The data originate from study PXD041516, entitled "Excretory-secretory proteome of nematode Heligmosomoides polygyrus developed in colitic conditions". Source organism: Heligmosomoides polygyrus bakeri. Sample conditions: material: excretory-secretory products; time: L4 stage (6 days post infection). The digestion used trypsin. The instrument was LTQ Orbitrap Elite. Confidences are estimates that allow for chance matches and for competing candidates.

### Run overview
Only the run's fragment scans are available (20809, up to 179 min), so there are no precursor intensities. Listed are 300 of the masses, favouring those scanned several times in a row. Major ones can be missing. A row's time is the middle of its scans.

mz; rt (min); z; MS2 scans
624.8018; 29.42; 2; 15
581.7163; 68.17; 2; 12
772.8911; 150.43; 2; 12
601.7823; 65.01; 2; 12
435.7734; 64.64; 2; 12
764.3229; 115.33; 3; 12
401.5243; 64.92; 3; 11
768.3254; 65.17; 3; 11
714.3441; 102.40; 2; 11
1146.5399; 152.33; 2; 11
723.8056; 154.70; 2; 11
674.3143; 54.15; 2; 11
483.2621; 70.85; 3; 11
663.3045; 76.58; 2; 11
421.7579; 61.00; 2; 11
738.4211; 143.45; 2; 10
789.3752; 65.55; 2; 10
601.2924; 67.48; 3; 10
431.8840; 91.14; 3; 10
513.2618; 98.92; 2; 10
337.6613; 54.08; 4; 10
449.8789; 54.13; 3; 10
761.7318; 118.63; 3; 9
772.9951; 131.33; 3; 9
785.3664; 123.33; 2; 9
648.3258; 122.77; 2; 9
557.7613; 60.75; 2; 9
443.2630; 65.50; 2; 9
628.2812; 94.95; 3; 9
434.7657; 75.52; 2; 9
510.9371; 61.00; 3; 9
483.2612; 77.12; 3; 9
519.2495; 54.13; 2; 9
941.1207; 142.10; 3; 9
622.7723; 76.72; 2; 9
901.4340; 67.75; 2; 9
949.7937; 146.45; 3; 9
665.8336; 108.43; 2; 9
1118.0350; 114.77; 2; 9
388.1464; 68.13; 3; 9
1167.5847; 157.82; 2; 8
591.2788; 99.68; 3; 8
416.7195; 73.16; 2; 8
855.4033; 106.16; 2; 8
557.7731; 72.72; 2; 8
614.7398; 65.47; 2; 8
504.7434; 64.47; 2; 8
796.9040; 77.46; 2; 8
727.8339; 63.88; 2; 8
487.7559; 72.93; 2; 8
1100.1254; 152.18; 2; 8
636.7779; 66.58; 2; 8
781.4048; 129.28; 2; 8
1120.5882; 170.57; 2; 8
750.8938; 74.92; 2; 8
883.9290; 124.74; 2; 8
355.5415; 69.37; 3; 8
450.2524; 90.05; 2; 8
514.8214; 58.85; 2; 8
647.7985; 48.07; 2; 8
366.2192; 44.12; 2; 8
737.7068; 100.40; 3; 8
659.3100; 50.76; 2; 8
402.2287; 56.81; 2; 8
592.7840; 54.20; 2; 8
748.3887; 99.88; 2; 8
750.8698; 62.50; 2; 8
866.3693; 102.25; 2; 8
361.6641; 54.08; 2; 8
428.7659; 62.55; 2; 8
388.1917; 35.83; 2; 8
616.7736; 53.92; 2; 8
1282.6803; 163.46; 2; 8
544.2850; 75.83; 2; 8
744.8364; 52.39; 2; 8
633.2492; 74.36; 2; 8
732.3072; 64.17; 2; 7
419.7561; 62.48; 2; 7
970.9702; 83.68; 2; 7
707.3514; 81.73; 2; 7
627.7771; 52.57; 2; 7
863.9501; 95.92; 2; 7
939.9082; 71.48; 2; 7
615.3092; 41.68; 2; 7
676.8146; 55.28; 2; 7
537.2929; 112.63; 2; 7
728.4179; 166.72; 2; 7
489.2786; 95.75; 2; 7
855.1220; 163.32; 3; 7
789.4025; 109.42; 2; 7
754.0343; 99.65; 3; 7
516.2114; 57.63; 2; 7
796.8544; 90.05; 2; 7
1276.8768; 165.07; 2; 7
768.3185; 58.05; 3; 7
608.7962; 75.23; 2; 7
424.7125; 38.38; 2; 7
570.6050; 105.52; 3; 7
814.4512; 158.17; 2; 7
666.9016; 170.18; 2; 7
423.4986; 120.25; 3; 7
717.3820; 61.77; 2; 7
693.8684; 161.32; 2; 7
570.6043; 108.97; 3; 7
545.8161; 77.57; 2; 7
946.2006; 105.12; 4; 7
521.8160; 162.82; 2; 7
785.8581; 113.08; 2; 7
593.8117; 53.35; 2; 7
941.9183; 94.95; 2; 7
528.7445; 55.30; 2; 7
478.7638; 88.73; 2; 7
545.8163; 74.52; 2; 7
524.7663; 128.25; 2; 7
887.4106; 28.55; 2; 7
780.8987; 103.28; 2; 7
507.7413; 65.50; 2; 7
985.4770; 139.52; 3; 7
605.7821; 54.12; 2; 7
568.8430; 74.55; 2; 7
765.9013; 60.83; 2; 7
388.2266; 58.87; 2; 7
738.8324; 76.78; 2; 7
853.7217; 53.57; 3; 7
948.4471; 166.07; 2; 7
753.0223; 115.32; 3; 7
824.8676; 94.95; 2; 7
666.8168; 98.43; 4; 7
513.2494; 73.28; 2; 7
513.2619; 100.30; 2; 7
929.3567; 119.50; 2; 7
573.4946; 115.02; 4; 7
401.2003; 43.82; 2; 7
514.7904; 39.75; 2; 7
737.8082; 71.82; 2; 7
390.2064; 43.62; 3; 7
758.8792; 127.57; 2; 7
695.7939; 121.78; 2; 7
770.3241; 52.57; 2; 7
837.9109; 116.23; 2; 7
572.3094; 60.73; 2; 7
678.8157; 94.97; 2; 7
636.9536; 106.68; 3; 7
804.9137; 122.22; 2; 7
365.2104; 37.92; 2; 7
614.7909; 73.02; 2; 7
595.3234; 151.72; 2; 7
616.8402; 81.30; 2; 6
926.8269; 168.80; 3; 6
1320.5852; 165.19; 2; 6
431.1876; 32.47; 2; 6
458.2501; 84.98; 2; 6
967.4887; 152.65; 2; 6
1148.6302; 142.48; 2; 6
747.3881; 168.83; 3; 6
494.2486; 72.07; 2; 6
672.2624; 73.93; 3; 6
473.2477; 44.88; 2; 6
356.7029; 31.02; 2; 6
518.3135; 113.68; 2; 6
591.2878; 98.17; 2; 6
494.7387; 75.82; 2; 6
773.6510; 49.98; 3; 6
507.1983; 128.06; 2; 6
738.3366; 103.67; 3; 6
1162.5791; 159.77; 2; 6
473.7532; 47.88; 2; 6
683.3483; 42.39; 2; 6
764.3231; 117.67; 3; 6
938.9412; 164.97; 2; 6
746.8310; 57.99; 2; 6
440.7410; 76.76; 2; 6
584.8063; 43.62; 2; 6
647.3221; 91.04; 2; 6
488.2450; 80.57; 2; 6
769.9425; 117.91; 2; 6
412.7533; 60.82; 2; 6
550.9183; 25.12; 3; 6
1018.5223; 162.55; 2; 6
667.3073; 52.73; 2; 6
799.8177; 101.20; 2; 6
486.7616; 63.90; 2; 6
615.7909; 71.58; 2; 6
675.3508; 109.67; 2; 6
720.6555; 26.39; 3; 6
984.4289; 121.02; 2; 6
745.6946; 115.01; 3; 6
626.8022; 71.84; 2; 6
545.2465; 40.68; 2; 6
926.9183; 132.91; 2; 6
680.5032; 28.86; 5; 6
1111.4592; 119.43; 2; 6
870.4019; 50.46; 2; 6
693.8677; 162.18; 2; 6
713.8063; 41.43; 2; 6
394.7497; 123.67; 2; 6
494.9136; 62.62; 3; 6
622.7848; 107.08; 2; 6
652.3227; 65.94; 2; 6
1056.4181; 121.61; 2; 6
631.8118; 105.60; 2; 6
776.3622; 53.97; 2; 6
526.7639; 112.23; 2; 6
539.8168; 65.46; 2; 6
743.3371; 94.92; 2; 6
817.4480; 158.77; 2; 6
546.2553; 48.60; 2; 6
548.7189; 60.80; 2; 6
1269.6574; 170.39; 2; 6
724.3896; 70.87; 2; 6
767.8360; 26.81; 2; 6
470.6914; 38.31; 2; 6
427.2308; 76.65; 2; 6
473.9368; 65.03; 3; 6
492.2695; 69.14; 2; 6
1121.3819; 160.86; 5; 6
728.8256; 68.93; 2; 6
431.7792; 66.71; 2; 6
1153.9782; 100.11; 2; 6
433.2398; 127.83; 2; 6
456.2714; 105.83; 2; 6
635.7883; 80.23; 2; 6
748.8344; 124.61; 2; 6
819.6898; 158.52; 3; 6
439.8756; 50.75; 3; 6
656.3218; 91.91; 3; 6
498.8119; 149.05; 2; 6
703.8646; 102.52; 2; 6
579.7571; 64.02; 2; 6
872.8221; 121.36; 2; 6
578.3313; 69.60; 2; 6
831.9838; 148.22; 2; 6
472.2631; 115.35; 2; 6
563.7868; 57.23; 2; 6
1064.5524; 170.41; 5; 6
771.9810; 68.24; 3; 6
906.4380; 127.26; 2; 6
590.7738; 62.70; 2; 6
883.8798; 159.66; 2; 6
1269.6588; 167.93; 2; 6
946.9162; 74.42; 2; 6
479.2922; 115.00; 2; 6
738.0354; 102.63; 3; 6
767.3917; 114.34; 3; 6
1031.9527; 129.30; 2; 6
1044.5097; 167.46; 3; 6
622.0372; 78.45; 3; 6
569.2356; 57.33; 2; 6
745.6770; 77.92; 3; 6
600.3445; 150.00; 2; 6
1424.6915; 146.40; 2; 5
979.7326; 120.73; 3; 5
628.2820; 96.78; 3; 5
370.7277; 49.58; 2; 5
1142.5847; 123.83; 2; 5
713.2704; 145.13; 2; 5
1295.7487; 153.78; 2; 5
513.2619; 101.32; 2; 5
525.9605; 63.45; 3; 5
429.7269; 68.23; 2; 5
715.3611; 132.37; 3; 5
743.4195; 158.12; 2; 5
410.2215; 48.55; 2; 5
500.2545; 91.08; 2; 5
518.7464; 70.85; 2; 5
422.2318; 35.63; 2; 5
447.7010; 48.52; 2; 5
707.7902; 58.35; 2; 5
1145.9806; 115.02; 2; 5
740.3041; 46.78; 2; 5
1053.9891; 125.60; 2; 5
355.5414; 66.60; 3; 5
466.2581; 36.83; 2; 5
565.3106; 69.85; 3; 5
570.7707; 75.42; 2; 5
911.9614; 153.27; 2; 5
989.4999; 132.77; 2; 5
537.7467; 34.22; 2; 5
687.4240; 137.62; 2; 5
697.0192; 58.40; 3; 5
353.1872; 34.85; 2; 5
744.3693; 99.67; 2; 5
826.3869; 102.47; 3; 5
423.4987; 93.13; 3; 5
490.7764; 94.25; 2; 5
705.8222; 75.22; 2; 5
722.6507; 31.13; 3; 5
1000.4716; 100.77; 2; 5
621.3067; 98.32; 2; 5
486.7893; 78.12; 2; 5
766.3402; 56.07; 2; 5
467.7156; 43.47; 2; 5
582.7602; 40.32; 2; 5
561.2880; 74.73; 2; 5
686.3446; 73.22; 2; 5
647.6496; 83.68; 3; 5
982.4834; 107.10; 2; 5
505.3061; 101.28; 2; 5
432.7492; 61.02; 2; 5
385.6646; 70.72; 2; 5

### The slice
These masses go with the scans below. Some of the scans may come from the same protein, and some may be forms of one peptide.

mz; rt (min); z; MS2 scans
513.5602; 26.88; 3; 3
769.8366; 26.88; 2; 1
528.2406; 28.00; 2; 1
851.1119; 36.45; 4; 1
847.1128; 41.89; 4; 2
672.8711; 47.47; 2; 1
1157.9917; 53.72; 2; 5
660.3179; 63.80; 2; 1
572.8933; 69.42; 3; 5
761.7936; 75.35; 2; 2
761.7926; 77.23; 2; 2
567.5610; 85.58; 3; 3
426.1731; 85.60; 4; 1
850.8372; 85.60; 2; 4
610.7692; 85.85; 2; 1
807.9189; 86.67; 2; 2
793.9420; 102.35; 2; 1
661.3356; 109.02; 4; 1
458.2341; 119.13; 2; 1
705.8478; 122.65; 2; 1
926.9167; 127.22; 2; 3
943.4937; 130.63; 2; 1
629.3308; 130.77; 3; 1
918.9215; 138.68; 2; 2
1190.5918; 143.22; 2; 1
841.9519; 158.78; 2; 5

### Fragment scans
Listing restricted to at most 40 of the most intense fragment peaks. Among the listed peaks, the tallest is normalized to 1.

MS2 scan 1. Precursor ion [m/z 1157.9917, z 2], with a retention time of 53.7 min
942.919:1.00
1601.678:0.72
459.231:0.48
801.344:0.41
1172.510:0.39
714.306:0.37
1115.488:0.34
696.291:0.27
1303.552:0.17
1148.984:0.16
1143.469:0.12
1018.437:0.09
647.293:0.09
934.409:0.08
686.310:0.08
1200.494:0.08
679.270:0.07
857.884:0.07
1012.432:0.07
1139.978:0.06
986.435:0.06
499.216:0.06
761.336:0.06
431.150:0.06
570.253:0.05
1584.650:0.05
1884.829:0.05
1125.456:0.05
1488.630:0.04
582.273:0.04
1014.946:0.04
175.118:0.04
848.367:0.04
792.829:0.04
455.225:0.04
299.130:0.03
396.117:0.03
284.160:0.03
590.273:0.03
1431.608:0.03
Peak annotations:
- 175.118: y1
- 284.160: P(+15.99)GL internal
- 431.150: b5
- 459.231: y4
- 590.273: y5
- 647.293: y6
- 686.310: a8
- 696.291: b8-H2O
- 714.306: b8
- 761.336: y7
- 792.829: y16-NH3^2
- 801.344: y16^2
- 848.367: y8
- 857.884: y17^2
- 934.409: y19-NH3^2
- 942.919: y19^2
- 986.435: y20^2
- 1012.432: b11
- 1014.946: y21^2
- 1018.437: y10
- 1115.488: y11
- 1125.456: b12-H2O
- 1143.469: b12
- 1148.984: p-H2O^2
- 1172.510: y12
- 1200.494: b13
- 1303.552: y13
- 1431.608: y14
- 1488.630: y15
- 1584.650: y16-NH3
- 1601.678: y16
- 1884.829: y19
First choice: GNDGSP(+15.99)GLP(+15.99)GQMGPP(+15.99)GSNGMP(+15.99)GNR 0.75; another sequence or form 0.25

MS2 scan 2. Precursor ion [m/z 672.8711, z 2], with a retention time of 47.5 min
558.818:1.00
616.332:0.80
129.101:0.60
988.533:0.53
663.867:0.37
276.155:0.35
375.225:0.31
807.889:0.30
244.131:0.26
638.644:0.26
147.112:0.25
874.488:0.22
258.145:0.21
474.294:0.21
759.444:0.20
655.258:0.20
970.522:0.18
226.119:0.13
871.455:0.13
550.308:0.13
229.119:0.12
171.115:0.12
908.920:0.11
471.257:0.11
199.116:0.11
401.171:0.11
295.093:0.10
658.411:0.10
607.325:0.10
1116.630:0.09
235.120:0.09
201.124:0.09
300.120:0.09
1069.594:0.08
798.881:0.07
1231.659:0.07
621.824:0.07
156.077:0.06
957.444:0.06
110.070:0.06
Peak annotations:
- 129.101: y1-H2O
- 147.112: y1
- 201.124: a2
- 229.119: b2
- 244.131: DK internal
- 258.145: y2-H2O
- 276.155: y2
- 375.225: y3
- 471.257: b4
- 474.294: y4
- 550.308: y10-NH3^2
- 558.818: y10^2
- 607.325: y11-H2O^2
- 616.332: y11^2
- 658.411: y6
- 663.867: p-H2O^2
- 871.455: b8
- 874.488: y8
- 970.522: b9
- 988.533: y9
- 1069.594: b10
- 1116.630: y10
- 1231.659: y11
First choice: IDKNDTAIVVEK 0.99

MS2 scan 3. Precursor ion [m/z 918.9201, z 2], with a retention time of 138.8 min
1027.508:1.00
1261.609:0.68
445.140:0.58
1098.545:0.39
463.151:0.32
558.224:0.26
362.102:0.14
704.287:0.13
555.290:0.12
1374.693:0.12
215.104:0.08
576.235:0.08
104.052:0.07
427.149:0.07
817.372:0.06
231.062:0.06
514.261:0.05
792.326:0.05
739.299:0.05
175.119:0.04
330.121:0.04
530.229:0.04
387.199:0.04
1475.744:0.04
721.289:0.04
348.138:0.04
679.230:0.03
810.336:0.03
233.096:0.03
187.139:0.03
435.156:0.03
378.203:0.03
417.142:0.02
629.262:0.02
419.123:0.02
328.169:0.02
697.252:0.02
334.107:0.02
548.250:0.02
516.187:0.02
Peak annotations:
- 104.052: imm(M)
- 175.119: y1
- 231.062: b2
- 233.096: MT internal
- 334.107: a3
- 362.102: b3
- 378.203: TIY internal
- 387.199: y3
- 435.156: a4
- 445.140: b4-H2O
- 463.151: b4
- 514.261: y9^2
- 555.290: y5
- 558.224: b5-H2O
- 576.235: b5
- 704.287: y6
- 721.289: b6-H2O
- 739.299: b6
- 792.326: b7-H2O
- 810.336: b7
- 817.372: y7
- 1027.508: y9
- 1098.545: y10
- 1261.609: y11
- 1374.693: y12
- 1475.744: y13
First choice: DDMTIYAPILC(+45.99)PAPDR 0.99

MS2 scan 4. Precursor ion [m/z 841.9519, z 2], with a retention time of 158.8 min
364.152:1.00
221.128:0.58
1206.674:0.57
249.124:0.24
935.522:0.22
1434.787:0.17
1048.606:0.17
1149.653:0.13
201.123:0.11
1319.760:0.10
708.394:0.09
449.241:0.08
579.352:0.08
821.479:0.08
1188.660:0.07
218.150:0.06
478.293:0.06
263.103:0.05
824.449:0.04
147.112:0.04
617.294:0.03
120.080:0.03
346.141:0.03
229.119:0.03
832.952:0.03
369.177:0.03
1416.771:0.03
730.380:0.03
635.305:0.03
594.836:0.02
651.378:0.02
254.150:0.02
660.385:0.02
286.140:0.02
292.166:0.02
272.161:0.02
Peak annotations:
- 120.080: imm(F)
- 147.112: y1
- 201.123: y2-NH3
- 218.150: y2
- 221.128: a2
- 229.119: DI internal
- 249.124: b2
- 254.150: IGT-H2O internal
- 263.103: FD internal
- 272.161: IGT internal
- 286.140: DIG internal
- 346.141: b3-H2O
- 364.152: b3
- 579.352: y5
- 594.836: y11-H2O^2
- 617.294: b6-H2O
- 635.305: b6
- 651.378: y12-H2O^2
- 660.385: y12^2
- 708.394: y6
- 730.380: b7-H2O
- 821.479: y7
- 832.952: p-H2O^2
- 935.522: y8
- 1048.606: y9
- 1149.653: y10
- 1188.660: y11-H2O
- 1206.674: y11
- 1319.760: y12
- 1416.771: y13-H2O
- 1434.787: y13
First choice: TFDIGTLNLETIFAK 0.99

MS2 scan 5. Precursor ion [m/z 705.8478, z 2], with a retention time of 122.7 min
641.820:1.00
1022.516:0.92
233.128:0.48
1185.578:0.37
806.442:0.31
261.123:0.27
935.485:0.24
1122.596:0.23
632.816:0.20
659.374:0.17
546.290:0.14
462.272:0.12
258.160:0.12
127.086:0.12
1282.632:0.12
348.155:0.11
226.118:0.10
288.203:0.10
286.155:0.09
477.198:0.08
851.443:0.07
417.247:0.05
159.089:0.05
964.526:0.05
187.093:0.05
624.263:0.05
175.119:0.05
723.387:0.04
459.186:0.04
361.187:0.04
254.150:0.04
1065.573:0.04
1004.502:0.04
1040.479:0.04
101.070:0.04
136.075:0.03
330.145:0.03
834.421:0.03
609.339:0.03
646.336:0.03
Peak annotations:
- 101.070: a2
- 136.075: imm(Y)
- 175.119: y1
- 226.118: b3
- 233.128: PY-CO internal
- 261.123: PY internal
- 288.203: y2
- 330.145: PYS-H2O internal
- 348.155: PYS internal
- 417.247: y3
- 477.198: PYSE internal
- 546.290: y4
- 624.263: PYSEF internal
- 632.816: y10-H2O^2
- 641.820: y10^2
- 659.374: y5
- 806.442: y6
- 935.485: y7
- 1004.502: y8-H2O
- 1022.516: y8
- 1185.578: y9
- 1282.632: y10
First choice: GAPYSEFIEELR 0.99

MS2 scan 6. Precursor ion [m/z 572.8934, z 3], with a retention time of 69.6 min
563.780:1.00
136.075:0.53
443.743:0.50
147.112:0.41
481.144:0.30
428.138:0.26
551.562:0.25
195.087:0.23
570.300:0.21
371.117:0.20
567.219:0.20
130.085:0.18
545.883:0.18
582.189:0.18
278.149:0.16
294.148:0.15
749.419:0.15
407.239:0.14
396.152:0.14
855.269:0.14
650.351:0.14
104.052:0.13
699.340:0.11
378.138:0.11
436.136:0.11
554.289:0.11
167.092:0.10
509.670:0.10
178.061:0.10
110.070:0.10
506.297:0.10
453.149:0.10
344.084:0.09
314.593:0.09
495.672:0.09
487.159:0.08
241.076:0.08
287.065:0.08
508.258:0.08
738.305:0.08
Peak annotations:
- 104.052: imm(M)
- 110.070: imm(H)
- 130.085: y1-NH3
- 136.075: imm(Y)
- 147.112: y1
- 167.092: a2
- 195.087: b2
- 241.076: b4^2
- 287.065: HC(+45.99) internal
- 294.148: y2
- 344.084: b3
- 371.117: b6^2
- 428.138: b7^2
- 453.149: a4
- 481.144: b4
- 506.297: y4-CH4SO
- 509.670: b8^2
- 551.562: p-CH4SO^3
- 567.219: p-NH3^3
- 570.300: y4
- 699.340: y5
- 855.269: b7
First choice: GHC(+45.99)HMENYEYLM(+15.99)K 0.99

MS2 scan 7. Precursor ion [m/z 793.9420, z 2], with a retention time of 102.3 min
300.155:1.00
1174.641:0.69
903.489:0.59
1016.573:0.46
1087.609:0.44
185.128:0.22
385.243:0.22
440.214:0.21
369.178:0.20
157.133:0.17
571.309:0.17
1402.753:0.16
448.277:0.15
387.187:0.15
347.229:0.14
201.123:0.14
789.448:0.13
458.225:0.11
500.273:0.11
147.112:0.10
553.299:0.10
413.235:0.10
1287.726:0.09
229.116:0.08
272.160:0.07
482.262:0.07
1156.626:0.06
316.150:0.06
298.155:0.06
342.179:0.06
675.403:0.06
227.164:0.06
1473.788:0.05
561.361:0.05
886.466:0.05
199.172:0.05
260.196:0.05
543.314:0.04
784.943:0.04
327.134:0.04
Peak annotations:
- 147.112: y1
- 157.133: a2
- 185.128: b2
- 201.123: LS internal
- 229.116: DL internal
- 260.196: y2
- 272.160: a3
- 300.155: b3
- 316.150: DLS internal
- 342.179: INN internal
- 347.229: y3
- 385.243: a4
- 387.187: ADLS internal
- 413.235: b4
- 448.277: y4
- 482.262: b5-H2O
- 500.273: b5
- 543.314: a6
- 553.299: b6-H2O
- 561.361: y5
- 571.309: b6
- 675.403: y6
- 789.448: y7
- 886.466: y8-NH3
- 903.489: y8
- 1016.573: y9
- 1087.609: y10
- 1156.626: y11-H2O
- 1174.641: y11
- 1287.726: y12
- 1402.753: y13
- 1473.788: y14
First choice: IADLSAINNNLTSIK 0.99

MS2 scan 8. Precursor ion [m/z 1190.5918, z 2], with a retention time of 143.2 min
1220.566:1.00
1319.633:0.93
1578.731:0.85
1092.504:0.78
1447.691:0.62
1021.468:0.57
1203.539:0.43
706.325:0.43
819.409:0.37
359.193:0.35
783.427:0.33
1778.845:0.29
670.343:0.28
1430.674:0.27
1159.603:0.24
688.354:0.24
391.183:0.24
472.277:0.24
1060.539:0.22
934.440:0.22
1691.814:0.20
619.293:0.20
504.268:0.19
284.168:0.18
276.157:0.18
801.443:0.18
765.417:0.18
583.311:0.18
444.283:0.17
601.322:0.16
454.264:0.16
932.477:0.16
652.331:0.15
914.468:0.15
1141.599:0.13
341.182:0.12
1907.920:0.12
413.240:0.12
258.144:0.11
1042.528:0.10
Peak annotations:
- 258.144: y2-H2O
- 276.157: y2
- 341.182: b4-H2O
- 359.193: b4
- 391.183: y3
- 413.240: LGLE internal
- 444.283: a5
- 454.264: b5-H2O
- 472.277: b5
- 504.268: y4
- 583.311: b6-H2O
- 601.322: b6
- 619.293: y5
- 670.343: b7-H2O
- 688.354: b7
- 706.325: y6
- 783.427: b8-H2O
- 801.443: b8
- 819.409: y7
- 914.468: b9-H2O
- 932.477: b9
- 934.440: y8
- 1021.468: y9
- 1042.528: b10-H2O
- 1060.539: b10
- 1092.504: y10
- 1141.599: b11-H2O
- 1159.603: b11
- 1203.539: y11-NH3
- 1220.566: y11
- 1319.633: y12
- 1430.674: y13-NH3
- 1447.691: y13
- 1578.731: y14
- 1691.814: y15
- 1778.845: y16
First choice: STLGLESLMQVQASDLSDLDEK via the M+1 peak 0.90

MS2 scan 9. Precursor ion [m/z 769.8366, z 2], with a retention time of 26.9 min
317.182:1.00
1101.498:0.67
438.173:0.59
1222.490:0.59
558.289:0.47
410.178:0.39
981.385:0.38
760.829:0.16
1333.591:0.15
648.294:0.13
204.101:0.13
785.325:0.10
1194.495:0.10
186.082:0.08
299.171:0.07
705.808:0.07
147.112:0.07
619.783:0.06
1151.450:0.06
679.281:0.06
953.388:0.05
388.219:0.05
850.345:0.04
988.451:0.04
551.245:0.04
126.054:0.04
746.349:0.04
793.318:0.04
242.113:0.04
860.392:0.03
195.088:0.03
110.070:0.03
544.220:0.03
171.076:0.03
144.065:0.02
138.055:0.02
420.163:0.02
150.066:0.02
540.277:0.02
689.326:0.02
Peak annotations:
- 110.070: imm(H)
- 147.112: y1
- 171.076: P(+15.99)G internal
- 195.088: GH internal
- 242.113: P(+15.99)GA internal
- 299.171: y3-H2O
- 317.182: y3
- 388.219: y4
- 410.178: a5
- 420.163: b5-H2O
- 438.173: b5
- 544.220: P(+15.99)GANGM internal
- 558.289: y6
- 619.783: y13^2
- 648.294: y14^2
- 679.281: b8
- 689.326: y7
- 705.808: y15^2
- 746.349: y8
- 760.829: p-H2O^2
- 793.318: b9
- 850.345: b10
- 860.392: y9
- 953.388: a11
- 981.385: b11
- 988.451: y11
- 1101.498: y12
- 1151.450: b13
- 1194.495: a14
- 1222.490: b14
First choice: GADGHP(+15.99)GANGMP(+15.99)GAP(+15.99)GK 0.75; another sequence or form 0.25

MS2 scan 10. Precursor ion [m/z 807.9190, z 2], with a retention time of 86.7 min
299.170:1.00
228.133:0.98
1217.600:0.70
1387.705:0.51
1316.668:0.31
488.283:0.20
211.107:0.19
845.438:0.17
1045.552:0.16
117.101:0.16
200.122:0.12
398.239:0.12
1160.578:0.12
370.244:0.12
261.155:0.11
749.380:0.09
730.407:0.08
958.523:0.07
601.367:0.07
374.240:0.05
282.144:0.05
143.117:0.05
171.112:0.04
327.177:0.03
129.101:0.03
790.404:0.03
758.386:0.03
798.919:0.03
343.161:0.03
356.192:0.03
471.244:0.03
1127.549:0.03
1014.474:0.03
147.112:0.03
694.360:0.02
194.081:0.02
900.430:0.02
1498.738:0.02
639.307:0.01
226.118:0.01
Peak annotations:
- 129.101: y1-H2O
- 143.117: AV-CO internal
- 147.112: y1
- 171.112: AV internal
- 211.107: b2-NH3
- 228.133: b2
- 261.155: y2
- 282.144: b3-NH3
- 299.170: b3
- 343.161: AVGD internal
- 356.192: QAVG internal
- 370.244: a4
- 374.240: y3
- 398.239: b4
- 471.244: IDEI internal
- 488.283: y4
- 601.367: y5
- 639.307: b7-H2O
- 694.360: y13^2
- 730.407: y6
- 749.380: y14-H2O^2
- 758.386: y14^2
- 798.919: p-H2O^2
- 845.438: y7
- 958.523: y8
- 1014.474: b10
- 1045.552: y9
- 1127.549: b11
- 1160.578: y10
- 1217.600: y11
- 1316.668: y12
- 1387.705: y13
- 1498.738: y14-NH3
First choice: VQAVGDSIDEINLNK 0.99

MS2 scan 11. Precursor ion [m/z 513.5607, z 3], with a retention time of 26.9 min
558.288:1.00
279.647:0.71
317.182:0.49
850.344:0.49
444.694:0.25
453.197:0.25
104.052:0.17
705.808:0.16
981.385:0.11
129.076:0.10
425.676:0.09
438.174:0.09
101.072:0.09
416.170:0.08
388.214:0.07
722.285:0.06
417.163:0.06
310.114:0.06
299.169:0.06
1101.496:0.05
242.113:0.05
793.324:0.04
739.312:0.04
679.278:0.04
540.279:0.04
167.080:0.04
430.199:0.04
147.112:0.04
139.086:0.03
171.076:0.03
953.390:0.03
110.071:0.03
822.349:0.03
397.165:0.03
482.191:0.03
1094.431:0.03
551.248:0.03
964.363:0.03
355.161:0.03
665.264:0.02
Peak annotations:
- 101.072: a2
- 104.052: imm(M)
- 110.071: imm(H)
- 147.112: y1
- 171.076: P(+15.99)G internal
- 242.113: P(+15.99)GA internal
- 279.647: y6^2
- 299.169: y3-H2O
- 310.114: DGH internal
- 317.182: y3
- 355.161: P(+15.99)GAP(+15.99) internal
- 388.214: y4
- 397.165: b9^2
- 417.163: b10-NH3^2
- 425.676: b10^2
- 438.174: b5
- 482.191: b11-H2O^2
- 551.248: y12^2
- 558.288: y6
- 679.278: b8
- 705.808: y15^2
- 793.324: b9
- 822.349: a10
- 850.344: b10
- 953.390: a11
- 964.363: b11-NH3
- 981.385: b11
- 1094.431: b12
- 1101.496: y12
First choice: GADGHP(+15.99)GANGMP(+15.99)GAP(+15.99)GK 0.70; another sequence or form 0.30

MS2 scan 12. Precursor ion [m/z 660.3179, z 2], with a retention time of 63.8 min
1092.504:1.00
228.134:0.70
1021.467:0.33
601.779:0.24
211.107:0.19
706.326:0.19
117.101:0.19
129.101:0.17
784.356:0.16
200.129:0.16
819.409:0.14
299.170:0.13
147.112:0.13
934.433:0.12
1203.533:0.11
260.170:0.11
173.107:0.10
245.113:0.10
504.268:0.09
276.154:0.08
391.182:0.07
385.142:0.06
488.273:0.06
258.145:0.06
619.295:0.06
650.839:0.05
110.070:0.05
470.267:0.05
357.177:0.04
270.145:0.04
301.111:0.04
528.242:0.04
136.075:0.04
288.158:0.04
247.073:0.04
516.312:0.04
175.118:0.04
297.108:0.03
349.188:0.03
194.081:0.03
Peak annotations:
- 129.101: y1-H2O
- 147.112: y1
- 211.107: b2-NH3
- 228.134: b2
- 258.145: y2-H2O
- 276.154: y2
- 299.170: b3
- 391.182: y3
- 504.268: y4
- 601.779: y11-H2O^2
- 619.295: y5
- 706.326: y6
- 819.409: y7
- 934.433: y8
- 1021.467: y9
- 1092.504: y10
- 1203.533: y11-NH3
First choice: VQASDLSDLDEK 0.99

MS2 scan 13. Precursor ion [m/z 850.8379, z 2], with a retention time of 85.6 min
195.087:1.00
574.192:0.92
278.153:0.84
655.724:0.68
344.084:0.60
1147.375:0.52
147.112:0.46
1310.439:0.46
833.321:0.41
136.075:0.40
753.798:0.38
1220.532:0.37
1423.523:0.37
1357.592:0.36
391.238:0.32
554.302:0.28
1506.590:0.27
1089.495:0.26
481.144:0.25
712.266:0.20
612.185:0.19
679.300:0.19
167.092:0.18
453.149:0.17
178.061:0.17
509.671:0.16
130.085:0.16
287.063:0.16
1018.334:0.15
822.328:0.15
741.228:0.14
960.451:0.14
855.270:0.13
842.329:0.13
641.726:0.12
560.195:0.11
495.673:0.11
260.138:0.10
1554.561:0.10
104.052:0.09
Compared with scan 6, this peptide measures about 16.00 Da lighter. Shared peaks include that scan's b2, b3, b4, b7, b8^2 and y1. Moved by the same mass: scan 6's y2 to 278.153, y4 to 554.302.
Peak annotations:
- 104.052: imm(M)
- 130.085: y1-NH3
- 136.075: imm(Y)
- 147.112: y1
- 167.092: a2
- 195.087: b2
- 278.153: y2
- 287.063: HC(+45.99) internal
- 344.084: b3
- 391.238: y3
- 453.149: a4
- 481.144: b4
- 509.671: b8^2
- 554.302: y4
- 574.192: b9^2
- 612.185: b5
- 655.724: b10^2
- 679.300: y10^2
- 712.266: b11^2
- 741.228: b6
- 753.798: y11^2
- 822.328: y12^2
- 842.329: p-NH3^2
- 855.270: b7
- 960.451: y7
- 1018.334: b8
- 1089.495: y8
- 1147.375: b9
- 1220.532: y9
- 1310.439: b10
- 1357.592: y10
- 1423.523: b11
- 1506.590: y11
- 1554.561: b12
First choice: GHC(+45.99)HMENYEYLMK 0.99

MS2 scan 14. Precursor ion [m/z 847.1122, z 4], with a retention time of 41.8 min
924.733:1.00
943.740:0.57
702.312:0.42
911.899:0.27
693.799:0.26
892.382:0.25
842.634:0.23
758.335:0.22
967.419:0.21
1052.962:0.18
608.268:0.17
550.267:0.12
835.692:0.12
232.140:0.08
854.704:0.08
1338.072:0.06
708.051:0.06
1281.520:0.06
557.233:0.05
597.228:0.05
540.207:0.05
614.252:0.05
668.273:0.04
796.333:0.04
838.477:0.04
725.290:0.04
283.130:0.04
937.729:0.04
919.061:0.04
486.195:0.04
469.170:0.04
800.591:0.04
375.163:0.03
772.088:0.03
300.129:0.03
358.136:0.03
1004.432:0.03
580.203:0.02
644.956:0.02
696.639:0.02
Peak annotations:
- 232.140: y2
- 300.129: NGQ internal
- 358.136: b4
- 469.170: b5-NH3
- 486.195: b5
- 540.207: b6-NH3
- 550.267: y11^2
- 557.233: b6
- 597.228: b7-NH3
- 608.268: y18^3
- 614.252: b7
- 702.312: y21^3
- 758.335: y15^2
- 772.088: y32^4
- 835.692: y25^3
- 854.704: y26^3
- 892.382: y27^3
- 911.899: y18^2
- 924.733: y28^3
- 943.740: y29^3
- 967.419: y30^3
- 1004.432: y20^2
- 1052.962: y21^2
- 1281.520: b14
- 1338.072: y27^2
First choice: GENGQAGPP(+15.99)GPMGDPGQP(+15.99)GHP(+15.99)GMDGRP(+15.99)GAP(+15.99)GQDGR 0.30; GENGQAGPP(+15.99)GPMGDPGQP(+15.99)GHPGM(+15.99)DGRP(+15.99)GAP(+15.99)GQDGR 0.05; another sequence or form 0.65

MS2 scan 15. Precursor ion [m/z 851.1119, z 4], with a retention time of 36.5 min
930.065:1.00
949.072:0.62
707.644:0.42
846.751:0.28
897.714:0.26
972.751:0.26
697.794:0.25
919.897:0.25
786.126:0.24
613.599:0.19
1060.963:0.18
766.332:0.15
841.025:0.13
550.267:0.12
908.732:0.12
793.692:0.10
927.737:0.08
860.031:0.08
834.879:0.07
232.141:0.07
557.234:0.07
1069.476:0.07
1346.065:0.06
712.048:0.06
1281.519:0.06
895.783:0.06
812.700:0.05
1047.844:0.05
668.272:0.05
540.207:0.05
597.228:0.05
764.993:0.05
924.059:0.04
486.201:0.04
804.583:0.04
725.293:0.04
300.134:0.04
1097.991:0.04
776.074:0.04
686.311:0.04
Peak annotations:
- 232.141: y2
- 540.207: b6-NH3
- 550.267: y11^2
- 557.234: b6
- 597.228: b7-NH3
- 613.599: y18^3
- 707.644: y21^3
- 764.993: y23^3
- 766.332: y15^2
- 841.025: y25^3
- 860.031: y26^3
- 897.714: y27^3
- 919.897: y18^2
- 930.065: y28^3
- 949.072: y29^3
- 972.751: y30^3
- 1060.963: y21^2
- 1281.519: b14
- 1346.065: y27^2
First choice: GENGQAGPP(+15.99)GPMGDPGQP(+15.99)GHP(+15.99)GM(+15.99)DGRP(+15.99)GAP(+15.99)GQDGR 0.30; GENGQAGPPGPM(+15.99)GDPGQP(+15.99)GHP(+15.99)GM(+15.99)DGRP(+15.99)GAP(+15.99)GQDGR 0.05; another sequence or form 0.65

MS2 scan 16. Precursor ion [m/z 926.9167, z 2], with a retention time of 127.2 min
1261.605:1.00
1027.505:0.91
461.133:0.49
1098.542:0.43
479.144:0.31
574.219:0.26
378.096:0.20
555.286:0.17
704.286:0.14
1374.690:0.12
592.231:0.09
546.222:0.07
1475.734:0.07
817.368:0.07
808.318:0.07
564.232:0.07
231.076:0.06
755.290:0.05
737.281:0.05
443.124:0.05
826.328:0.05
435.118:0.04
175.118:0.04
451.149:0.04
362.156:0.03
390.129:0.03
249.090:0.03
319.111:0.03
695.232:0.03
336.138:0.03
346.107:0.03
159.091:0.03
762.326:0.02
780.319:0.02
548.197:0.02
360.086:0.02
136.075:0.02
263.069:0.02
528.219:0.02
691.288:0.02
Compared with scan 3, the neutral mass is about 15.99 Da heavier. Recurring here: scan 3's y5, y6, y7, y9, y10, y11, y12 and y13. Moved by the same mass: scan 3's b3 to 378.096, b4 to 479.144, b5 to 592.231, b6 to 755.290, b7 to 826.328.
Peak annotations:
- 136.075: imm(Y)
- 175.118: y1
- 249.090: M(+15.99)T internal
- 263.069: DM(+15.99) internal
- 360.086: b3-H2O
- 378.096: b3
- 451.149: a4
- 461.133: b4-H2O
- 479.144: b4
- 555.286: y5
- 564.232: a5
- 574.219: b5-H2O
- 592.231: b5
- 691.288: b6-CH4SO
- 704.286: y6
- 737.281: b6-H2O
- 755.290: b6
- 762.326: b7-CH4SO
- 808.318: b7-H2O
- 817.368: y7
- 826.328: b7
- 1027.505: y9
- 1098.542: y10
- 1261.605: y11
- 1374.690: y12
- 1475.734: y13
First choice: DDM(+15.99)TIYAPILC(+45.99)PAPDR 0.99

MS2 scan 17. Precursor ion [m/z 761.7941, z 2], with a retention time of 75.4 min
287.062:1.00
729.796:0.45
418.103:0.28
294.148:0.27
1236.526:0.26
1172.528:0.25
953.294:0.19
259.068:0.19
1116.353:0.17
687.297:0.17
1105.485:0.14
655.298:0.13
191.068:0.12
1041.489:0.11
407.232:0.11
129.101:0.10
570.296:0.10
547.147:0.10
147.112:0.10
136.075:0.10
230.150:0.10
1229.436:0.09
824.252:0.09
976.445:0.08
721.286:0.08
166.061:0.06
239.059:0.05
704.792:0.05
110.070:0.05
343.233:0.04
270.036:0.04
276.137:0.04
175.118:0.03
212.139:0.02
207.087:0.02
Against scan 6, this peptide measures about 194.08 Da lighter. Recurring here: scan 6's y1, y2 and y4. Shifted by that mass: that scan's b4 to 287.062 (b2 here).
Peak annotations:
- 110.070: imm(H)
- 129.101: y1-H2O
- 136.075: imm(Y)
- 147.112: y1
- 230.150: y2-CH4SO
- 259.068: a2
- 276.137: y2-H2O
- 287.062: b2
- 294.148: y2
- 343.233: y3-CH4SO
- 407.232: y3
- 418.103: b3
- 547.147: b4
- 570.296: y4
- 655.298: y10-CH4SO^2
- 687.297: y10^2
- 729.796: p-CH4SO^2
- 824.252: b6
- 953.294: b7
- 976.445: y7
- 1041.489: y8-CH4SO
- 1105.485: y8
- 1116.353: b8
- 1172.528: y9-CH4SO
- 1229.436: b9
- 1236.526: y9
First choice: C(+45.99)HMENYEYLM(+15.99)K 0.99

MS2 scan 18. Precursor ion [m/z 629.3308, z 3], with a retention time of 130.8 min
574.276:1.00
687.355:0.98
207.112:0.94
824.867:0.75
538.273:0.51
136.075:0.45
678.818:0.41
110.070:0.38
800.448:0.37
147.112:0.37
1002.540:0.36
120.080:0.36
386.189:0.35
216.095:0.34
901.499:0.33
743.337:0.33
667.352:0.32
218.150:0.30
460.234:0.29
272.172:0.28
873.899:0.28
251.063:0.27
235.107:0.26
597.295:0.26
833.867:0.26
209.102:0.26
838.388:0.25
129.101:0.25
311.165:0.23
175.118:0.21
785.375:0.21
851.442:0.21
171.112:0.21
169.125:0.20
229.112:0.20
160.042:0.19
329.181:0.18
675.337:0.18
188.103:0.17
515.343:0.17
Peak annotations:
- 175.118: y1
- 188.103: a2
- 216.095: b2
- 272.172: y2
- 329.181: b3
- 386.189: y3-NH3
- 460.234: y4
- 574.276: y5
- 687.355: y6
- 785.375: b9
- 800.448: y7
- 901.499: y8
- 1002.540: y9
First choice: NTIGIGGGDVTTLLNGMPR 0.99

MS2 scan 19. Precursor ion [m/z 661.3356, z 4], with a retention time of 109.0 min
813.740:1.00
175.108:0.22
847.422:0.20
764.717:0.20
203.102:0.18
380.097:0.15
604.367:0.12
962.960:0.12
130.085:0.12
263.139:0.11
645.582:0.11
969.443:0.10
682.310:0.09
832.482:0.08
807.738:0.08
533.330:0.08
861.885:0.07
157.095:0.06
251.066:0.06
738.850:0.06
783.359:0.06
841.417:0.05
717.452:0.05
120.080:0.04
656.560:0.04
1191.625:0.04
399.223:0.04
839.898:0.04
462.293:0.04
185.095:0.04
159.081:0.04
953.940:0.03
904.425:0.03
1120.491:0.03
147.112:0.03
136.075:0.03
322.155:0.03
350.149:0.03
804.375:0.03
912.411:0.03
Peak annotations: nothing assigned
First choice: not identified

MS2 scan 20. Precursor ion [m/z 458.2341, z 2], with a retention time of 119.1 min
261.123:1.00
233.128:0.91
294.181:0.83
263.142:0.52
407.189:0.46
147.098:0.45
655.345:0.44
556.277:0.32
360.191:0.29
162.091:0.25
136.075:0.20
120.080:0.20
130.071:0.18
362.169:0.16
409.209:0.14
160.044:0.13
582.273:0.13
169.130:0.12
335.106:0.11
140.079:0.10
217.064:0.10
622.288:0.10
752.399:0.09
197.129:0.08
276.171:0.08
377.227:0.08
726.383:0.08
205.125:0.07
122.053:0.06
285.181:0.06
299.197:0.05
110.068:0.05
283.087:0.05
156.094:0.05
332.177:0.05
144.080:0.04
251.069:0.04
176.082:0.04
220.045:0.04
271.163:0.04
Peak annotations:
- 120.080: imm(F)
- 136.075: imm(Y)
- 162.091: a1
- 233.128: a2
- 261.123: b2
- 276.171: y2-H2O
- 294.181: y2
- 360.191: b3
- 362.169: VFD internal
- 409.209: y3
- 556.277: y4
- 622.288: b5
- 655.345: y5
- 726.383: y6
First choice: (+26.02)-YAVFDFK 0.85; another sequence or form 0.15

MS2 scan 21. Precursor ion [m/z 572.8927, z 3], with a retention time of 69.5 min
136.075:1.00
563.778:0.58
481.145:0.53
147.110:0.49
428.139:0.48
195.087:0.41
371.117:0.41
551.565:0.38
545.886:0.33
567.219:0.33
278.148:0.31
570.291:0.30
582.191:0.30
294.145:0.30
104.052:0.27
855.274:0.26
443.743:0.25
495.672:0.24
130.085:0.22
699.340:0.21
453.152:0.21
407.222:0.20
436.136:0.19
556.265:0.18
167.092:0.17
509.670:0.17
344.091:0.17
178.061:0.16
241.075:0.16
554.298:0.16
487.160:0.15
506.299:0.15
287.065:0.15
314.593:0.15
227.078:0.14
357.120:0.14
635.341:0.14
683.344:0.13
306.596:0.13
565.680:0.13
The same precursor as scan 6 and at about the same time. Shared peaks include that scan's b6^2, b7, b7^2, b8^2, y1, y2, y4 and y5.
Peak annotations:
- 104.052: imm(M)
- 130.085: y1-NH3
- 136.075: imm(Y)
- 147.110: y1
- 167.092: a2
- 195.087: b2
- 241.075: b4^2
- 287.065: HC(+45.99) internal
- 294.145: y2
- 306.596: b5^2
- 371.117: b6^2
- 428.139: b7^2
- 453.152: a4
- 481.145: b4
- 506.299: y4-CH4SO
- 509.670: b8^2
- 565.680: b9-NH3^2
- 567.219: p-NH3^3
- 570.291: y4
- 635.341: y5-CH4SO
- 699.340: y5
- 855.274: b7
First choice: GHC(+45.99)HMENYEYLM(+15.99)K 0.98

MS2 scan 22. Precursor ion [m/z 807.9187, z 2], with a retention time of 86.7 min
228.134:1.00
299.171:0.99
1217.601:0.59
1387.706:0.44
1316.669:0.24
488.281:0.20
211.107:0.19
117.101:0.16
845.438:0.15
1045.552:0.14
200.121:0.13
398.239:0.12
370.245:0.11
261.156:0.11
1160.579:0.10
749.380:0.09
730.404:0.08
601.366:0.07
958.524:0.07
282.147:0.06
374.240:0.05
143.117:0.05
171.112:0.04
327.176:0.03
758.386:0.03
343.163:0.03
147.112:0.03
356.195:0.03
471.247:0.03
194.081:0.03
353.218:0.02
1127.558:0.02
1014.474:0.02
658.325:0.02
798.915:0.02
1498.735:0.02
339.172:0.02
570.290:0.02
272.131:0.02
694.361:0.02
The same precursor as scan 10 and at about the same time. Recurring here: scan 10's y8, y9, y10, y11, y12, y13, y13^2 and y14^2.
Peak annotations:
- 143.117: AV-CO internal
- 147.112: y1
- 171.112: AV internal
- 211.107: b2-NH3
- 228.134: b2
- 261.156: y2
- 282.147: b3-NH3
- 299.171: b3
- 343.163: AVGD internal
- 356.195: QAVG internal
- 370.245: a4
- 374.240: y3
- 398.239: b4
- 471.247: IDEI internal
- 488.281: y4
- 570.290: b6
- 601.366: y5
- 694.361: y13^2
- 730.404: y6
- 749.380: y14-H2O^2
- 758.386: y14^2
- 798.915: p-H2O^2
- 845.438: y7
- 958.524: y8
- 1014.474: b10
- 1045.552: y9
- 1127.558: b11
- 1160.579: y10
- 1217.601: y11
- 1316.669: y12
- 1387.706: y13
- 1498.735: y14-NH3
First choice: VQAVGDSIDEINLNK 0.99

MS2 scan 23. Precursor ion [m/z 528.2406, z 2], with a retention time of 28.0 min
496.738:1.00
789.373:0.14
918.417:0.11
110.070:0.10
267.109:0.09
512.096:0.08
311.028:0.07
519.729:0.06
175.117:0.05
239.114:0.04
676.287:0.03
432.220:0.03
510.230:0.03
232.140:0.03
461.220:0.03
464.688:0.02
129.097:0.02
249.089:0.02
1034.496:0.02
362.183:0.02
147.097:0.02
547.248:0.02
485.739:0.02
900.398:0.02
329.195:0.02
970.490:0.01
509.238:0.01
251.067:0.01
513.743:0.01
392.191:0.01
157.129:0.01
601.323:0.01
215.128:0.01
Peak annotations:
- 110.070: imm(H)
- 175.117: y1
- 232.140: y2
- 239.114: a2
- 267.109: b2
- 362.183: b3-H2O
- 432.220: y4
- 509.238: b4
- 519.729: p-NH3^2
- 547.248: y5
- 676.287: y6
- 789.373: y7
- 900.398: y8-H2O
- 918.417: y8
First choice: HELEDAEGR 0.99

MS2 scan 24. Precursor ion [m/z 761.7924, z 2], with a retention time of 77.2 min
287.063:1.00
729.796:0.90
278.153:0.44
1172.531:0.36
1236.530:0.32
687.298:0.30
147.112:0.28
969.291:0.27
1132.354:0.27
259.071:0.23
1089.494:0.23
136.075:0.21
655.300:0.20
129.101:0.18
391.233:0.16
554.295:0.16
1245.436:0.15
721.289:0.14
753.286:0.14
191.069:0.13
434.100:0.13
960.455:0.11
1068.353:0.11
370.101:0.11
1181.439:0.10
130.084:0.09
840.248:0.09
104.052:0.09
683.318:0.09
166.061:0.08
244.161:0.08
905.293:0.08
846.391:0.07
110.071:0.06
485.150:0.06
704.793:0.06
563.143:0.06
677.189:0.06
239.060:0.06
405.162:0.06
The same precursor as scan 17, but 2 min later. A modification may sit on another residue here, which would move the fragments between the two sites. Recurring here: scan 17's b2, y1, y9 and y10^2.
Peak annotations:
- 104.052: imm(M)
- 110.071: imm(H)
- 129.101: y1-H2O
- 136.075: imm(Y)
- 147.112: y1
- 259.071: a2
- 278.153: y2
- 287.063: b2
- 370.101: b3-CH4SO
- 391.233: y3
- 434.100: b3
- 485.150: b7^2
- 554.295: y4
- 563.143: b4
- 655.300: y10-CH4SO^2
- 677.189: b5
- 687.298: y10^2
- 729.796: p-CH4SO^2
- 753.286: p-NH3^2
- 840.248: b6
- 905.293: b7-CH4SO
- 960.455: y7
- 969.291: b7
- 1068.353: b8-CH4SO
- 1089.494: y8
- 1132.354: b8
- 1172.531: y9-CH4SO
- 1181.439: b9-CH4SO
- 1236.530: y9
- 1245.436: b9
First choice: C(+45.99)HM(+15.99)ENYEYLMK 0.99

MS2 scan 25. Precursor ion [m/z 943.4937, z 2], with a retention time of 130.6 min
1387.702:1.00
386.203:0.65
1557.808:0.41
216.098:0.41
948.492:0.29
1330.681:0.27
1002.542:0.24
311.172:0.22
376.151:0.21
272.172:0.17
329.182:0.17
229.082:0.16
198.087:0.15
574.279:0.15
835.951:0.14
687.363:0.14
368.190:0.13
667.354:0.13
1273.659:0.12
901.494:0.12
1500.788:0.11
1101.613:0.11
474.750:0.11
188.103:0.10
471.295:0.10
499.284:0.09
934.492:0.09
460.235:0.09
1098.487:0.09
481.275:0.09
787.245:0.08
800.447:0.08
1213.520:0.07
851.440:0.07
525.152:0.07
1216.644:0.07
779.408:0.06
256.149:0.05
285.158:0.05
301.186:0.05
Same neutral mass as scan 18, at another charge and at about the same time. The peaks in common include that scan's b3, y2, y4, y5, y6, y7, y8 and y9.
Peak annotations:
- 188.103: a2
- 198.087: b2-H2O
- 216.098: b2
- 272.172: y2
- 285.158: LNG internal
- 301.186: a3
- 311.172: b3-H2O
- 329.182: b3
- 368.190: b4-H2O
- 386.203: b4
- 460.235: y4
- 471.295: a5
- 481.275: b5-H2O
- 499.284: b5
- 574.279: y5
- 687.363: y6
- 779.408: y16^2
- 800.447: y7
- 835.951: y17^2
- 901.494: y8
- 934.492: p-H2O^2
- 1002.542: y9
- 1101.613: y10
- 1216.644: y11
- 1273.659: y12
- 1330.681: y13
- 1387.702: y14
- 1500.788: y15
- 1557.808: y16
First choice: NTIGIGGGDVTTLLNGMPR 0.99

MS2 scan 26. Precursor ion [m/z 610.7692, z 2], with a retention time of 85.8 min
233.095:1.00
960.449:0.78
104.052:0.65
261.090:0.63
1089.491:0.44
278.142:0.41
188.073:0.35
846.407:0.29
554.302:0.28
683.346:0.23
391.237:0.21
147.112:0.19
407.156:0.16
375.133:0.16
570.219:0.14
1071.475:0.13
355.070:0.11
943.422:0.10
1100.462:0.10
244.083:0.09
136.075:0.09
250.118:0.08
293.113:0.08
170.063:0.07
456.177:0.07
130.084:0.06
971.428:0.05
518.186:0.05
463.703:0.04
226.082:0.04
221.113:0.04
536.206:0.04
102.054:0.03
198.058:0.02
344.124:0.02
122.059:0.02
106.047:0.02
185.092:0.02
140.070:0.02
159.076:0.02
Compared with scan 13, this peptide measures about 480.14 Da lighter. The peaks in common include that scan's y1, y3, y4, y7 and y8. Shifted by that mass: scan 13's b6 to 261.090 (b2 here), b7 to 375.133 (b3 here).
Peak annotations:
- 102.054: imm(E)
- 104.052: imm(M)
- 130.084: y1-NH3
- 136.075: imm(Y)
- 147.112: y1
- 233.095: a2
- 261.090: b2
- 293.113: YE internal
- 375.133: b3
- 391.237: y3
- 407.156: ENY internal
- 456.177: YEY internal
- 554.302: y4
- 570.219: NYEY internal
- 683.346: y5
- 846.407: y6
- 943.422: y7-NH3
- 960.449: y7
- 1071.475: y8-H2O
- 1089.491: y8
First choice: MENYEYLMK 0.99

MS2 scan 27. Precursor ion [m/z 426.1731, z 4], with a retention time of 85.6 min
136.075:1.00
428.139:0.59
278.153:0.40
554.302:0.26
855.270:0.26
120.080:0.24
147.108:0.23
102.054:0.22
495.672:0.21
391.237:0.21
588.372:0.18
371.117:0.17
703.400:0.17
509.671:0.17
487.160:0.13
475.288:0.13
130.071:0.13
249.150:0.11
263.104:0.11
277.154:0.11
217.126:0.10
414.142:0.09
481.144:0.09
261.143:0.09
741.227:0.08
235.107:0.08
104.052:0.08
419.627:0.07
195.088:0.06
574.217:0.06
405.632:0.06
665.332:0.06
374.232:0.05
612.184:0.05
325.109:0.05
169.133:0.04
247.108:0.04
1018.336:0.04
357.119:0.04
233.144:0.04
Peak annotations:
- 102.054: imm(E)
- 104.052: imm(M)
- 136.075: imm(Y)
- 195.088: b2
- 277.154: YL internal
- 278.153: y2
- 371.117: b6^2
- 391.237: y3
- 419.627: b7-NH3^2
- 428.139: b7^2
- 481.144: b4
- 509.671: b8^2
- 554.302: y4
- 612.184: b5
- 665.332: y5-H2O
- 741.227: b6
- 855.270: b7
- 1018.336: b8
First choice: GHC(+45.99)HMENYEYLMK via the M+1 peak 0.99

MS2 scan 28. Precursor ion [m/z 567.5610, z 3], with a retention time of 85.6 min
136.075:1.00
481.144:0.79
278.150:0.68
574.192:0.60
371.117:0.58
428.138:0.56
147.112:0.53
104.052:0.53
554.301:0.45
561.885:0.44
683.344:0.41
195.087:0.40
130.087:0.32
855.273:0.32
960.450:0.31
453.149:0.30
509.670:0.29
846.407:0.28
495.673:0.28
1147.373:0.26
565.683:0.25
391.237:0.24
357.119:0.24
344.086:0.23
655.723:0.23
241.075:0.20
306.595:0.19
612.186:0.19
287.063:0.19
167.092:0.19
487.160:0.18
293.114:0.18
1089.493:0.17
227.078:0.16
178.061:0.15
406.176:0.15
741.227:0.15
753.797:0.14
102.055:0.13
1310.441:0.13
The same neutral mass as scan 13, in a different charge state and at about the same time. Shared peaks include that scan's b10^2, y1, y2, y3, y4, y7, y8 and y11^2.
Peak annotations:
- 102.055: imm(E)
- 104.052: imm(M)
- 130.087: y1-NH3
- 136.075: imm(Y)
- 147.112: y1
- 167.092: a2
- 195.087: b2
- 241.075: b4^2
- 278.150: y2
- 287.063: HC(+45.99) internal
- 293.114: YE internal
- 306.595: b5^2
- 344.086: b3
- 371.117: b6^2
- 391.237: y3
- 428.138: b7^2
- 453.149: a4
- 481.144: b4
- 509.670: b8^2
- 554.301: y4
- 561.885: p-NH3^3
- 565.683: b9-NH3^2
- 574.192: b9^2
- 612.186: b5
- 655.723: b10^2
- 683.344: y5
- 741.227: b6
- 753.797: y11^2
- 846.407: y6
- 855.273: b7
- 960.450: y7
- 1089.493: y8
- 1147.373: b9
- 1310.441: b10
First choice: GHC(+45.99)HMENYEYLMK 0.99

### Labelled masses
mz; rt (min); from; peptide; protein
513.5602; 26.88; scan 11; GADGHP(+15.99)GANGMP(+15.99)GAP(+15.99)GK (uncertain); Col_cuticle_N domain-containing protein (A0A183FL14), if the peptide is right
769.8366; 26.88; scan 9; GADGHP(+15.99)GANGMP(+15.99)GAP(+15.99)GK (uncertain); Col_cuticle_N domain-containing protein (A0A183FL14), if the peptide is right
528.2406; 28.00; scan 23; HELEDAEGR; Paramyosin (A0A183FMY6)
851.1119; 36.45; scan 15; GENGQAGPP(+15.99)GPMGDPGQP(+15.99)GHP(+15.99)GM(+15.99)DGRP(+15.99)GAP(+15.99)GQDGR (only a guess); Col_cuticle_N domain-containing protein (A0A183FL14), if the peptide is right
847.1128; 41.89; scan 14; GENGQAGPP(+15.99)GPMGDPGQP(+15.99)GHP(+15.99)GMDGRP(+15.99)GAP(+15.99)GQDGR (only a guess); Col_cuticle_N domain-containing protein (A0A183FL14), if the peptide is right
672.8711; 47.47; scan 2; IDKNDTAIVVEK; ADF-H domain-containing protein (A0A3P8A8R3)
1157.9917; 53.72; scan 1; GNDGSP(+15.99)GLP(+15.99)GQMGPP(+15.99)GSNGMP(+15.99)GNR (uncertain); Col_cuticle_N domain-containing protein (A0A183FL14), if the peptide is right
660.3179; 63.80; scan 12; VQASDLSDLDEK; ADF-H domain-containing protein (A0A3P8A8R3)
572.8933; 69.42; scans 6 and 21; GHC(+45.99)HMENYEYLM(+15.99)K; ShKT domain-containing protein (A0A183FC18)
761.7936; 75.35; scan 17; C(+45.99)HMENYEYLM(+15.99)K; ShKT domain-containing protein (A0A183FC18)
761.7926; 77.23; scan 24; C(+45.99)HM(+15.99)ENYEYLMK; ShKT domain-containing protein (A0A183FC18)
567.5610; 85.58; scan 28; GHC(+45.99)HMENYEYLMK; ShKT domain-containing protein (A0A183FC18)
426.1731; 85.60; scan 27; GHC(+45.99)HMENYEYLMK via the M+1 peak; ShKT domain-containing protein (A0A183FC18)
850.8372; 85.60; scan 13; GHC(+45.99)HMENYEYLMK; ShKT domain-containing protein (A0A183FC18)
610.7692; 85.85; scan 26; MENYEYLMK; ShKT domain-containing protein (A0A183FC18)
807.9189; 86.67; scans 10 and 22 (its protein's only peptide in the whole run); VQAVGDSIDEINLNK; DUF148 domain-containing protein (A0A183FBN5) (rests on one peptide)
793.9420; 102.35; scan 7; IADLSAINNNLTSIK; Paramyosin (A0A183FMY6)
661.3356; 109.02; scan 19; unlabelled; -
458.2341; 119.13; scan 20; (+26.02)-YAVFDFK; ADF-H domain-containing protein (A0A3P8A8R3)
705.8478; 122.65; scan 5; GAPYSEFIEELR; ADF-H domain-containing protein (A0A3P8A8R3)
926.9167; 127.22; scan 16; DDM(+15.99)TIYAPILC(+45.99)PAPDR; Col_cuticle_N domain-containing protein (A0A183FL14)
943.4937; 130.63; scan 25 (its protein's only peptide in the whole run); NTIGIGGGDVTTLLNGMPR; SCP domain-containing protein (A0A183G9Q1) (rests on one peptide)
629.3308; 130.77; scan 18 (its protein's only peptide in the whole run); NTIGIGGGDVTTLLNGMPR; SCP domain-containing protein (A0A183G9Q1) (rests on one peptide)
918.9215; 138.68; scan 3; DDMTIYAPILC(+45.99)PAPDR; Col_cuticle_N domain-containing protein (A0A183FL14)
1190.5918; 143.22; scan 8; STLGLESLMQVQASDLSDLDEK via the M+1 peak; ADF-H domain-containing protein (A0A3P8A8R3)
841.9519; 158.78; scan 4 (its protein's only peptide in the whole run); TFDIGTLNLETIFAK; Transthyretin-like family protein (A0A3P8DR89) (rests on one peptide)

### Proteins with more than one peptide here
- Scans 2, 5, 8, 12 and 20: 5 peptides of ADF-H domain-containing protein (HPBE_LOCUS12570, A0A3P8A8R3). These scans cover residues 77-83, 135-146, 151-162 and 223-244 of its 256 residues.
- Scans 6, 13, 17, 21, 24, 26, 27 and 28: 3 peptides of ShKT domain-containing protein (HPBE_LOCUS3711, A0A183FC18). These scans cover residues 40-52 of its 66 residues.
- Scans 7 and 23: 2 peptides of Paramyosin (HPBE_LOCUS8802, A0A183FMY6). These scans cover residues 644-658 and 832-840 of its 876 residues.